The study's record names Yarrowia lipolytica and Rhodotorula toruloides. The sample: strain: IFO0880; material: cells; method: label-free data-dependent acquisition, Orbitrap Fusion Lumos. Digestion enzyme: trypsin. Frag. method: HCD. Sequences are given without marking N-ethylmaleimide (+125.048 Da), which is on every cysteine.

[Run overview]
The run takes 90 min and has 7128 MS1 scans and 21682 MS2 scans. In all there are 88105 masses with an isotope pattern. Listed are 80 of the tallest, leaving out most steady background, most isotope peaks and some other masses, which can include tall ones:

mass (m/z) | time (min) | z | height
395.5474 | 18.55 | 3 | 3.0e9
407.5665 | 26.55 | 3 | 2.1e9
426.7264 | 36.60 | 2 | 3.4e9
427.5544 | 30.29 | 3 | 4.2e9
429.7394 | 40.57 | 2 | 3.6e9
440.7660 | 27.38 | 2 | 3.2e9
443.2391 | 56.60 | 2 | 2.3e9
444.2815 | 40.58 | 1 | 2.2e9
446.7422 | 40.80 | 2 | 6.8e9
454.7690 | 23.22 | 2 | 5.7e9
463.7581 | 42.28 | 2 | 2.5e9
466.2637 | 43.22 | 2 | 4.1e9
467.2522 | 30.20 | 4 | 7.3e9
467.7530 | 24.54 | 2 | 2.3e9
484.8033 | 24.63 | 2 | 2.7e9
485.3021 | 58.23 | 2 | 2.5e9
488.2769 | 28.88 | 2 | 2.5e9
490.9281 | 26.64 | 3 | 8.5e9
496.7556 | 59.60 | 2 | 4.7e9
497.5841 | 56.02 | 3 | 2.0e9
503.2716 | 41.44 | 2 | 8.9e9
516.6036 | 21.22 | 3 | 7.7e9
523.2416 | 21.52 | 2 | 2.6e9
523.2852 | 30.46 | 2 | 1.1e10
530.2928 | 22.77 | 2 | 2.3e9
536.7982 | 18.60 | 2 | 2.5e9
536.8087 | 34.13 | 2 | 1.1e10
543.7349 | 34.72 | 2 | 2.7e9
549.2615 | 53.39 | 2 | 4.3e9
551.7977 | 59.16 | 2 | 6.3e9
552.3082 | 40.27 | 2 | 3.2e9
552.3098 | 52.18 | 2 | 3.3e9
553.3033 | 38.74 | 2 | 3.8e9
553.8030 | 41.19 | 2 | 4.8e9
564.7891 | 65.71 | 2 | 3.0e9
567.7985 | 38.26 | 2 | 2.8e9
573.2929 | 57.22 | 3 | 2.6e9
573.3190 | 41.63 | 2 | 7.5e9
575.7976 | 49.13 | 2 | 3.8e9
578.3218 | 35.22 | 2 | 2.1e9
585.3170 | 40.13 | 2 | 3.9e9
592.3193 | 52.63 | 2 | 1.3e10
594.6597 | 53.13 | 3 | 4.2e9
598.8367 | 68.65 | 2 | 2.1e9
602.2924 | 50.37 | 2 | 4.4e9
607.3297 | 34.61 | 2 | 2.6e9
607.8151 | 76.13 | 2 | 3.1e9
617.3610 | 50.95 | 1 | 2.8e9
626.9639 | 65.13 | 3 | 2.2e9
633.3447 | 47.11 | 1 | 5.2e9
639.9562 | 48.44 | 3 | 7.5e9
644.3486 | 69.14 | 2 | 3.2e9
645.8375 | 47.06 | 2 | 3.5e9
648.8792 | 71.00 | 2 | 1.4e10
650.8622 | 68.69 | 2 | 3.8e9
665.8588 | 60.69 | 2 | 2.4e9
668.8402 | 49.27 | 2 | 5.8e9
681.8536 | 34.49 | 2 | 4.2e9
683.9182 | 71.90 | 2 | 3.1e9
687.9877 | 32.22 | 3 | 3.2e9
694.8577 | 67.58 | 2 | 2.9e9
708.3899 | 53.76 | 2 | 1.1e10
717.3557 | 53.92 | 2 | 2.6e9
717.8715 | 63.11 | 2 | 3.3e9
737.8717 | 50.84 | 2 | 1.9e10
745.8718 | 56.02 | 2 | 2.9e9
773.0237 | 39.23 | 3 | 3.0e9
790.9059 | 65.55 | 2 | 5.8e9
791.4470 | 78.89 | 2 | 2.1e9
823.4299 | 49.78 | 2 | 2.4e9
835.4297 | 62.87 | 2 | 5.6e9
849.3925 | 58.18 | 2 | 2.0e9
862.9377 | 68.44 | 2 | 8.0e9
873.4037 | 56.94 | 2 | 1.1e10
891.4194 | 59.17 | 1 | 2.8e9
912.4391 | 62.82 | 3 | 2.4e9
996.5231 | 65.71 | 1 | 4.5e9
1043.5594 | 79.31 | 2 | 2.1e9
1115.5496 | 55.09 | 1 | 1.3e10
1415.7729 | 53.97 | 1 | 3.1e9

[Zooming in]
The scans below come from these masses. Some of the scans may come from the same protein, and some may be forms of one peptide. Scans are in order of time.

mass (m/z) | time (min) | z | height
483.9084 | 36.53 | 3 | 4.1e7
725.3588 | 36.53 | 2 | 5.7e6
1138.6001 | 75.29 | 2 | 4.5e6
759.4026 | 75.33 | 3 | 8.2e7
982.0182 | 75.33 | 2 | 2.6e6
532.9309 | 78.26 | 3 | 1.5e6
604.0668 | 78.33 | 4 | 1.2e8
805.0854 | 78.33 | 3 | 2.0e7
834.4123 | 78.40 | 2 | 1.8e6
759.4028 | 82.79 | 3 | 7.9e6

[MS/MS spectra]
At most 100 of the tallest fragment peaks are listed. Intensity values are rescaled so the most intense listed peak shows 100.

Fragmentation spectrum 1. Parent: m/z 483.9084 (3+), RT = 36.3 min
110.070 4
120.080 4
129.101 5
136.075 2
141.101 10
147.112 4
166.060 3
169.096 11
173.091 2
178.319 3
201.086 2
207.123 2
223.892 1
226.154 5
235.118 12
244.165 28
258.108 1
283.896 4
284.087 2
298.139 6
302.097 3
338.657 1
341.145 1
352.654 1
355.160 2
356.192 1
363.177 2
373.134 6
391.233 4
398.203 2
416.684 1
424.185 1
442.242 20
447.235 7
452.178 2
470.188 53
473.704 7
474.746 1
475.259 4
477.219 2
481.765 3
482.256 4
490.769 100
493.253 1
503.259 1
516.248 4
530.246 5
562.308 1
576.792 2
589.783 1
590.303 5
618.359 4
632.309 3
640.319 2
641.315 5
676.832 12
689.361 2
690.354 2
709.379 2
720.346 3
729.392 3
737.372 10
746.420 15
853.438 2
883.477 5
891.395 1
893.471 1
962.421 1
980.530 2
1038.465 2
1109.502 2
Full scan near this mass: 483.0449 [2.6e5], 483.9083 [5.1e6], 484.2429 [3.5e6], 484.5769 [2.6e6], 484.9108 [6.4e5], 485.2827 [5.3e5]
Peptide: PAEGDPHQNLFPK
Match probability: 99%
Other possibilities: none
Peak assignments:
110.070 imm. H
120.080 imm. F
129.101 y1-H2O
141.101 a2
147.112 y1
169.096 b2
173.091 int AE-CO
201.086 int AE
207.123 int PH-CO
226.154 y2-H2O
235.118 int PH
244.165 y2
258.108 int AEG
284.087 int EGD-H2O
298.139 b3
302.097 int EGD
352.654 b7 2+
355.160 b4
356.192 int QNL
363.177 int PHQ
373.134 int AEGD
391.233 y3
416.684 b8 2+
442.242 y7 2+
452.178 b5-H2O
470.188 b5
473.704 b9 2+
477.219 int PHQN
482.256 y8-NH3 2+
490.769 y8 2+
493.253 int HQNL
503.259 int QNLF
530.246 b10 2+
576.792 y10 2+
590.303 int PHQNL
618.359 y5
632.309 y11-H2O 2+
641.315 y11 2+
676.832 y12 2+
729.392 y6-NH3
737.372 int PHQNLF
746.420 y6
883.477 y7
980.530 y8

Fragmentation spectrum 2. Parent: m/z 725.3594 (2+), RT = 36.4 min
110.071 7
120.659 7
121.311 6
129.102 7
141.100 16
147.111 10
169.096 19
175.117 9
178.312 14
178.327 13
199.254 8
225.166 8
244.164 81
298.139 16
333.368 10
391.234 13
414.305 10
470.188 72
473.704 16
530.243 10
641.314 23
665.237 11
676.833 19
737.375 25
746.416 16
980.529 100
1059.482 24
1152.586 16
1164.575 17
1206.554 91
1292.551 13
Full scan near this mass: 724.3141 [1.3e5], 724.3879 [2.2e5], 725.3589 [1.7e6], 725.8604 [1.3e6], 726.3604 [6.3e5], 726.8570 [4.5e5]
The same neutral mass as scan 1, in a different charge state and at about the same time. The peaks in common include scan 1's b10 2+, y1, y2, y3, y6, y8, y11 2+ and y12 2+.
Peptide: PAEGDPHQNLFPK
Match probability: 99%
Other possibilities: none
Peak assignments:
110.071 imm. H
129.102 y1-H2O
141.100 a2
147.111 y1
169.096 b2
244.164 y2
298.139 b3
391.234 y3
470.188 b5
473.704 b9 2+
530.243 b10 2+
641.314 y11 2+
676.833 y12 2+
737.375 int PHQNLF
746.416 y6
980.529 y8
1059.482 b10
1152.586 y10
1206.554 b11

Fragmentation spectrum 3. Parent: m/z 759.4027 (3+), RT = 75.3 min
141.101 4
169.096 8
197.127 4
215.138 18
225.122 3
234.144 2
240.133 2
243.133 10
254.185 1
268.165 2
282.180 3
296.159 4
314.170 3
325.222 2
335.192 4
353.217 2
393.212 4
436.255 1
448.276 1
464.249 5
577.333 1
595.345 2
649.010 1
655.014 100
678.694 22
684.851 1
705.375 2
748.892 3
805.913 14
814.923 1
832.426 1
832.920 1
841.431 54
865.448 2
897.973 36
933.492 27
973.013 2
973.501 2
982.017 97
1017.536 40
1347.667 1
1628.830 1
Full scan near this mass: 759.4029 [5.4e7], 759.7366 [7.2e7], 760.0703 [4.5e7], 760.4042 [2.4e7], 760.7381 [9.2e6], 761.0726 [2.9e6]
Peptide: EIAPAIANSGVLREEMFITSK
Match probability: 99%
Other possibilities: none
Peak assignments:
141.101 int AP-CO
169.096 int AP
215.138 a2
225.122 b2-H2O
234.144 y2
240.133 int APA
243.133 b2
282.180 int IAP
296.159 b3-H2O
314.170 b3
335.192 y3
353.217 int IAPA
393.212 b4-H2O
448.276 y4
464.249 b5-H2O
577.333 b6-H2O
595.345 b6
655.014 y18 3+
678.694 y19 3+
705.375 y12 2+
748.892 y13 2+
805.913 y14 2+
832.426 b16-H2O 2+
832.920 b16-NH3 2+
841.431 b16 2+
897.973 y16 2+
933.492 y17 2+
973.013 y18-H2O 2+
973.501 y18-NH3 2+
982.017 y18 2+
1017.536 y19 2+

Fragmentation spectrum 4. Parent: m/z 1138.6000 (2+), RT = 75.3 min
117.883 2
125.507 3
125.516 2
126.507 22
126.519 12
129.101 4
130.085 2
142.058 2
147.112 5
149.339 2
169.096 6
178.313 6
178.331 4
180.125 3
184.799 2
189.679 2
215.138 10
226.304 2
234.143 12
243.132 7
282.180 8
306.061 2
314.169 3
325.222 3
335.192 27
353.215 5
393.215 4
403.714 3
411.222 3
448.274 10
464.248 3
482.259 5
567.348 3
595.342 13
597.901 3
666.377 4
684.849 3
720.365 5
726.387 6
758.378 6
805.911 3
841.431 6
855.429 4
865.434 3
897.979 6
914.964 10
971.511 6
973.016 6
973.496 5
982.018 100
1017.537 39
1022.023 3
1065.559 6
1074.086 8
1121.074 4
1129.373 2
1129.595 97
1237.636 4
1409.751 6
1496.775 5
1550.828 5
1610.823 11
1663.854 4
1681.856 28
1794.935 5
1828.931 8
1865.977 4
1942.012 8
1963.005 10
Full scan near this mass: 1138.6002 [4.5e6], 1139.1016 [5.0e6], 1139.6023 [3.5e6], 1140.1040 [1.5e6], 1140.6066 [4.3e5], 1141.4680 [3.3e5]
The same neutral mass as scan 3, at another charge and at about the same time. The peaks in common include scan 3's b16 2+, y2, y3, y4, y14 2+, y16 2+, y18 2+ and y19 2+.
Peptide: EIAPAIANSGVLREEMFITSK
Match probability: 99%
Other possibilities: none
Peak assignments:
129.101 y1-H2O
130.085 y1-NH3
147.112 y1
169.096 int AP
215.138 a2
234.143 y2
243.132 b2
282.180 int IAP
314.169 b3
335.192 y3
353.215 int IAPA
393.215 b4-H2O
411.222 b4
448.274 y4
464.248 b5-H2O
482.259 b5
567.348 a6
595.342 b6
666.377 b7
726.387 y6
805.911 y14 2+
841.431 b16 2+
855.429 y7
897.979 y16 2+
914.964 b17 2+
971.511 b18 2+
973.016 y18-H2O 2+
973.496 y18-NH3 2+
982.018 y18 2+
1017.537 y19 2+
1022.023 b19 2+
1065.559 b20 2+
1074.086 y20 2+
1129.595 precursor-H2O 2+
1409.751 y12
1496.775 y13
1550.828 b15
1610.823 y14
1663.854 b16-H2O
1681.856 b16
1794.935 y16
1828.931 b17
1865.977 y17
1942.012 b18
1963.005 y18

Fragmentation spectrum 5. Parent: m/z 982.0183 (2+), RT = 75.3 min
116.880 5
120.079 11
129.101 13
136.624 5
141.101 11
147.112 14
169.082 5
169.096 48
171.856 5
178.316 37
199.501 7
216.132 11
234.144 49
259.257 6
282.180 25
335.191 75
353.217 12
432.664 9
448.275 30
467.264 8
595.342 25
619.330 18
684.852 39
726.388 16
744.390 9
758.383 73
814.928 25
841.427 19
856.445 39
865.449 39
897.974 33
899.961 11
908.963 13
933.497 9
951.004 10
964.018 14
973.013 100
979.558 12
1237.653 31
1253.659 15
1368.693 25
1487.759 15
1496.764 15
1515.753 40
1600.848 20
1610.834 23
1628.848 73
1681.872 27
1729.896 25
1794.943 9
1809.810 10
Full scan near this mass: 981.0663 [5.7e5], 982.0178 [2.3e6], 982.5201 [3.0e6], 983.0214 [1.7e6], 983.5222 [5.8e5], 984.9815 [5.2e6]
Compared with scan 4, this peptide measures about 313.16 Da lighter. Shared peaks include scan 4's y2, y3, y4, y6, y13, y14, y16 and y16 2+. Moved by the same mass: that scan's b5 to 169.096 (b2 here), b6 to 282.180 (b3 here), b7 to 353.217 (b4 here), b15 to 1237.653 (b12 here), b16 to 1368.693 (b13 here).
Peptide: PAIANSGVLREEMFITSK
Match probability: 99%
Other possibilities: none
Peak assignments:
120.079 imm. F
129.101 y1-H2O
141.101 a2
147.112 y1
169.096 b2
216.132 y2-H2O
234.144 y2
282.180 b3
335.191 y3
353.217 b4
448.275 y4
467.264 b5
595.342 y5
619.330 b12 2+
684.852 b13 2+
726.388 y6
758.383 b14 2+
814.928 b15 2+
841.427 y15 2+
856.445 b16-H2O 2+
865.449 b16 2+
897.974 y16 2+
899.961 b17-H2O 2+
908.963 b17 2+
933.497 y17 2+
973.013 precursor-H2O 2+
979.558 b10
1237.653 b12
1253.659 y10
1368.693 b13
1487.759 a14
1496.764 y13
1515.753 b14
1600.848 a15
1610.834 y14
1628.848 b15
1681.872 y15
1729.896 b16
1794.943 y16

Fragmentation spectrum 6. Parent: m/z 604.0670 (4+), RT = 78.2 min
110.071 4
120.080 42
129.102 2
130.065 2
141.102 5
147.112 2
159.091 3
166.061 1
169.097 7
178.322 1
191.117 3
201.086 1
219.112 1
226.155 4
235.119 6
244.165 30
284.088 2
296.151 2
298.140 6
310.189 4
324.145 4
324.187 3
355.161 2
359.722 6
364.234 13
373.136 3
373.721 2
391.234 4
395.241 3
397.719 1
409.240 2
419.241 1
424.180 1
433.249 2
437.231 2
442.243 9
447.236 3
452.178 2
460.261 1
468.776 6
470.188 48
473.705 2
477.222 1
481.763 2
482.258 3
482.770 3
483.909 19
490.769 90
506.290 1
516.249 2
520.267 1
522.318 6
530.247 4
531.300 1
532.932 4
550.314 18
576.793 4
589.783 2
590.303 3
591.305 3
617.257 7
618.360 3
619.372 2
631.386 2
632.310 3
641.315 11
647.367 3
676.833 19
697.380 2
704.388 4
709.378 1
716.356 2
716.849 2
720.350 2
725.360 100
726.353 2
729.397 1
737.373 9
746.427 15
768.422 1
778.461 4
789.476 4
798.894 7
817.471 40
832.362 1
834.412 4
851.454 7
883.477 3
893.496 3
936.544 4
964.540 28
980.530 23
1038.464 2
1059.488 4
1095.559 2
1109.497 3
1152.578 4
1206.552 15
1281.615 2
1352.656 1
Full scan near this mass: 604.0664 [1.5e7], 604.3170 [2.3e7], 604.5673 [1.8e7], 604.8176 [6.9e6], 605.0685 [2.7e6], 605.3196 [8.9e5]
Compared with scan 2, this peptide measures about 963.53 Da heavier. Recurring here: scan 2's y1, y2, y3, y8, y10, y11 2+ and y12 2+.
Peptide: LIHWPVAFPAEGDPHQNLFPK
Match probability: 99%
Other possibilities: none
Peak assignments:
110.071 imm. H
120.080 imm. F
129.102 y1-H2O
141.102 int PA-CO
147.112 y1
159.091 imm. W
169.097 int PA
191.117 int AF-CO
201.086 int AE
219.112 int AF
226.155 y2-H2O
235.119 int PH
244.165 y2
296.151 int HW-CO
298.140 int PAE
324.145 int HW
324.187 b5 2+
355.161 int PAEG
364.234 b3
373.136 int AEGD
373.721 b6 2+
391.234 y3
409.240 b7 2+
437.231 int IHW
442.243 y7 2+
470.188 int PAEGD
477.222 int PHQN
482.258 y8-NH3 2+
482.770 b8 2+
483.909 y13 3+
490.769 y8 2+
520.267 int HWPV
522.318 a4
531.300 b9 2+
532.932 y14 3+
550.314 b4
576.793 y10 2+
590.303 int PHQNL
618.360 y5
619.372 a5
632.310 y11-H2O 2+
641.315 y11 2+
647.367 b5
676.833 y12 2+
716.356 y13-H2O 2+
716.849 y13-NH3 2+
725.360 y13 2+
729.397 y6-NH3
737.373 int PHQNLF
789.476 a7
798.894 y14 2+
817.471 b7
834.412 b15 2+
883.477 y7
936.544 a8
964.540 b8
980.530 y8
1095.559 y9
1152.578 y10
1281.615 y11
1352.656 y12

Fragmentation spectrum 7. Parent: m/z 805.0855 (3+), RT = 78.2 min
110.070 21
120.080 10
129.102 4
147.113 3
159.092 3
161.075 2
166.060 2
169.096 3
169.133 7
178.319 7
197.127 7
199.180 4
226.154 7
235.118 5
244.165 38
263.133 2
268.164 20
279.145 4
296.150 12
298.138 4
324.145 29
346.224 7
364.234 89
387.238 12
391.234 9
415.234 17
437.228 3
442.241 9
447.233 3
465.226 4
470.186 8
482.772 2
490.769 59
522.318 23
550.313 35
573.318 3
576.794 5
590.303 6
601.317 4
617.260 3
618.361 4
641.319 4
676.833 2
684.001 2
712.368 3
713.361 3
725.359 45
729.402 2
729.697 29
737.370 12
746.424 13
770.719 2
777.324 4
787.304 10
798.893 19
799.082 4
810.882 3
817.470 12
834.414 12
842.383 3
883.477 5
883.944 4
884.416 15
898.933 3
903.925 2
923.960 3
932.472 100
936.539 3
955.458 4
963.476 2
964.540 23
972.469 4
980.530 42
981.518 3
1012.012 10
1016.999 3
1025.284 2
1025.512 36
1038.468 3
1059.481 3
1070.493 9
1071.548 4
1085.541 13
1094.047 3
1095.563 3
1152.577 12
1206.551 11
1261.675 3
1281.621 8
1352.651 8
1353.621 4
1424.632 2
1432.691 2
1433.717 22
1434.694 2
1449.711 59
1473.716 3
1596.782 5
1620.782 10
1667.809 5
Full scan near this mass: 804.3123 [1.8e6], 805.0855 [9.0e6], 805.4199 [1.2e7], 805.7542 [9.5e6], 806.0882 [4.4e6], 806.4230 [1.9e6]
Same neutral mass as scan 6, at another charge and at about the same time. Recurring here: scan 6's y10, y10 2+, y11, y11 2+, y12, y12 2+, y13 2+ and y14 2+.
Peptide: LIHWPVAFPAEGDPHQNLFPK
Match probability: 99%
Other possibilities: none
Peak assignments:
110.070 imm. H
120.080 imm. F
129.102 y1-H2O
147.113 y1
159.092 imm. W
169.096 int PA
169.133 int PV-CO
197.127 int PV
199.180 a2
226.154 y2-H2O
235.118 int PH
244.165 y2
268.164 int PVA
296.150 int HW-CO
298.138 int PAE
324.145 int HW
346.224 b3-H2O
364.234 b3
391.234 y3
415.234 int PVAF
437.228 int IHW
442.241 y7 2+
470.186 int PAEGD
482.772 b8 2+
490.769 y8 2+
522.318 a4
550.313 b4
576.794 y10 2+
590.303 int PHQNL
618.361 y5
641.319 y11 2+
676.833 y12 2+
725.359 y13 2+
729.697 y19 3+
737.370 int PHQNLF
798.893 y14 2+
799.082 precursor-H2O 3+
817.470 b7
834.414 b15 2+
883.477 y7
883.944 y16 2+
923.960 y17-NH3 2+
932.472 y17 2+
936.539 a8
964.540 b8
980.530 y8
1012.012 b18 2+
1016.999 y18-NH3 2+
1025.512 y18 2+
1085.541 b19 2+
1094.047 y19 2+
1095.563 y9
1152.577 y10
1261.675 b11
1281.621 y11
1352.651 y12
1432.691 y13-NH3
1433.717 b13
1449.711 y13
1596.782 y14

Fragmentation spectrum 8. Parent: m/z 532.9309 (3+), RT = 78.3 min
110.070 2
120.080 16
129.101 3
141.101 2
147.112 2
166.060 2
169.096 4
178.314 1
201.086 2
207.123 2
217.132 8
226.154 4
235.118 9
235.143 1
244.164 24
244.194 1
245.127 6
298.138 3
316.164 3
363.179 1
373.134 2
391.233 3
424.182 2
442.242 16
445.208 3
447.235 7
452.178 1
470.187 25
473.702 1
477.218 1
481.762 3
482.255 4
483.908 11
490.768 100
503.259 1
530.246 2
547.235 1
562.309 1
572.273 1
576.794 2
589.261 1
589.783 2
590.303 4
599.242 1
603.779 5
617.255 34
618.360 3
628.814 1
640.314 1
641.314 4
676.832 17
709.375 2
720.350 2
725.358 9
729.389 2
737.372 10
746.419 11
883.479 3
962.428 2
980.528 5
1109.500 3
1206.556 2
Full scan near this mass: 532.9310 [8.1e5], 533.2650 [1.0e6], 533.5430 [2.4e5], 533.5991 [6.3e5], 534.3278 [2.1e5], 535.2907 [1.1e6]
Compared with scan 2, the neutral mass is about 147.07 Da heavier. Recurring here: that scan's y1, y2, y3, y6, y8, y11 2+ and y12 2+. Shifted by that mass, divided by the ion's charge: that scan's b2 to 316.164 (b3 here), b3 to 445.208 (b4 here), b5 to 617.255 (b6 here), b9 2+ to 547.235 (b10 2+ here), b10 to 1206.556 (b11 here).
Peptide: FPAEGDPHQNLFPK
Match probability: 99%
Other possibilities: none
Peak assignments:
110.070 imm. H
120.080 imm. F
129.101 y1-H2O
141.101 int PA-CO
147.112 y1
169.096 int PA
201.086 int AE
207.123 int PH-CO
217.132 a2
226.154 y2-H2O
235.118 int PH
244.164 y2
245.127 b2
298.138 int PAE
316.164 b3
363.179 int PHQ
373.134 int AEGD
391.233 y3
442.242 y7 2+
445.208 b4
470.187 int PAEGD
477.218 int PHQN
482.255 y8-NH3 2+
483.908 y13 3+
490.768 y8 2+
503.259 int QNLF
547.235 b10 2+
576.794 y10 2+
589.261 a6
590.303 int PHQNL
599.242 b6-H2O
603.779 b11 2+
617.255 b6
618.360 y5
641.314 y11 2+
676.832 y12 2+
725.358 y13 2+
729.389 y6-NH3
737.372 int PHQNLF
746.419 y6
883.479 y7
980.528 y8
1206.556 b11

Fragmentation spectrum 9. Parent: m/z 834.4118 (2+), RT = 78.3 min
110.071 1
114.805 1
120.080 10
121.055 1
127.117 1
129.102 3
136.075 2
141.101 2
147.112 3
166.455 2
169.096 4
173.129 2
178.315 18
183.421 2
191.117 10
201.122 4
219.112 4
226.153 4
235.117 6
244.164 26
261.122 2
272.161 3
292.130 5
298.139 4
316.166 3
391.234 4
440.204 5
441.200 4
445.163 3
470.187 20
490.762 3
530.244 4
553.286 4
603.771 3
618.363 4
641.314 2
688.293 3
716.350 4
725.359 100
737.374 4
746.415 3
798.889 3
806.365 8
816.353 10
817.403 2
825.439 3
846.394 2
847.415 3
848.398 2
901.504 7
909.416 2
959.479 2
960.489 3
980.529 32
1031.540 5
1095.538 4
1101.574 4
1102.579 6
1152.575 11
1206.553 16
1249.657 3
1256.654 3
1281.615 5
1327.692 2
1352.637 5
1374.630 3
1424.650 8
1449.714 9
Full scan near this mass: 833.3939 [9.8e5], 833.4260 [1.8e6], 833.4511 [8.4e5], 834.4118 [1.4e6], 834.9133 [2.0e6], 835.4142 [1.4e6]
Relative to scan 8, this peptide measures about 71.04 Da heavier. The peaks in common include that scan's y2, y3, y5, y6, y8, y8 2+, y11 2+ and y13 2+. Shifted by that mass: scan 8's b2 to 316.166 (b3 here), b6 to 688.293 (b7 here).
Peptide: AFPAEGDPHQNLFPK
Match probability: 99%
Other possibilities: none
Peak assignments:
110.071 imm. H
120.080 imm. F
129.102 y1-H2O
141.101 int PA-CO
147.112 y1
169.096 int PA
191.117 a2
219.112 b2
226.153 y2-H2O
235.117 int PH
244.164 y2
298.139 int PAE
316.166 b3
391.234 y3
470.187 int PAEGD
490.762 y8 2+
618.363 y5
641.314 y11 2+
688.293 b7
716.350 y13-H2O 2+
725.359 y13 2+
737.374 int PHQNLF
746.415 y6
798.889 y14 2+
980.529 y8
1095.538 y9
1152.575 y10
1281.615 y11
1352.637 y12
1424.650 b13
1449.714 y13

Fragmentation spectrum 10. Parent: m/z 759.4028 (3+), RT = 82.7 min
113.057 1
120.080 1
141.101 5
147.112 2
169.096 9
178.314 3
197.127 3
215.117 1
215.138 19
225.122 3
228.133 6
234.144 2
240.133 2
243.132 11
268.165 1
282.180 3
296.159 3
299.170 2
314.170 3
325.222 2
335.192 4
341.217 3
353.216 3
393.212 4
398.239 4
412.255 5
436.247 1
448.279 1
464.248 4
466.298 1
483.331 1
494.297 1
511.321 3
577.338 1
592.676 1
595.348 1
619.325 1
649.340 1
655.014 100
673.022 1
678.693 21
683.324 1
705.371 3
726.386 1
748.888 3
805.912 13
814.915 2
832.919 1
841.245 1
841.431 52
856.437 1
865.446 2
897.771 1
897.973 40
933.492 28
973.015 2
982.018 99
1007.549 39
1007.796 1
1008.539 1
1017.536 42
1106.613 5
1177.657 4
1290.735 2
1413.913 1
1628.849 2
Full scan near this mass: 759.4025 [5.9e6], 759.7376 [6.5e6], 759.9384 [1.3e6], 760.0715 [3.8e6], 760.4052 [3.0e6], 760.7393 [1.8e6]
The same precursor as scan 3, but 7 min later. Recurring here: that scan's y13 2+, y14 2+, y16 2+, y17 2+, y18 2+, y18 3+, y19 2+ and y19 3+.
Peptide: EIAPAIANSGVLREEMFITSK
Match probability: 99%
Other possibilities: none
Peak assignments:
120.080 imm. F
141.101 int AP-CO
147.112 y1
169.096 int AP
215.138 a2
225.122 b2-H2O
234.144 y2
240.133 int APA
243.132 b2
282.180 int IAP
296.159 b3-H2O
299.170 int IAN
314.170 b3
335.192 y3
353.216 int IAPA
393.212 b4-H2O
448.279 y4
464.248 b5-H2O
577.338 b6-H2O
595.348 b6
655.014 y18 3+
678.693 y19 3+
705.371 y12 2+
726.386 y6
748.888 y13 2+
805.912 y14 2+
832.919 b16-NH3 2+
841.431 b16 2+
897.973 y16 2+
933.492 y17 2+
973.015 y18-H2O 2+
982.018 y18 2+
1008.539 y19-H2O 2+
1017.536 y19 2+
Probably mixed in: LNIAVPAYLSTLSR, charge 2, m/z 759.44; its peaks: b2 228.133, b3 341.217, b4 412.255, b5 511.321, y9 1007.549, y10 1106.613, y11 1177.657, y12 1290.735

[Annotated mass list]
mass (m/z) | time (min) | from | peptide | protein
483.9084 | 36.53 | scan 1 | PAEGDPHQNLFPK | Xylose reductase (A0A0K3CLY8)
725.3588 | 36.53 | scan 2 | PAEGDPHQNLFPK | Xylose reductase (A0A0K3CLY8)
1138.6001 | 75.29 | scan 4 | EIAPAIANSGVLREEMFITSK | Xylose reductase (A0A0K3CLY8)
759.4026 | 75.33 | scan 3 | EIAPAIANSGVLREEMFITSK | Xylose reductase (A0A0K3CLY8)
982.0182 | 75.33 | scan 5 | PAIANSGVLREEMFITSK | Xylose reductase (A0A0K3CLY8)
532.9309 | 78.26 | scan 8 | FPAEGDPHQNLFPK | Xylose reductase (A0A0K3CLY8)
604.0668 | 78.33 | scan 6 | LIHWPVAFPAEGDPHQNLFPK | Xylose reductase (A0A0K3CLY8)
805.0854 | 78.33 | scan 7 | LIHWPVAFPAEGDPHQNLFPK | Xylose reductase (A0A0K3CLY8)
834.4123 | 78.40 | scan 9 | AFPAEGDPHQNLFPK | Xylose reductase (A0A0K3CLY8)
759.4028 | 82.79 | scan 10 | EIAPAIANSGVLREEMFITSK | Xylose reductase (A0A0K3CLY8)

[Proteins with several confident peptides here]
- Scans 1, 2, 3, 4, 5, 6, 7, 8, 9 and 10: 6 peptides of Xylose reductase (FGENESH: predicted gene_11.74, A0A0K3CLY8). These scans cover residues 58-78 and 109-129 of its 326 residues.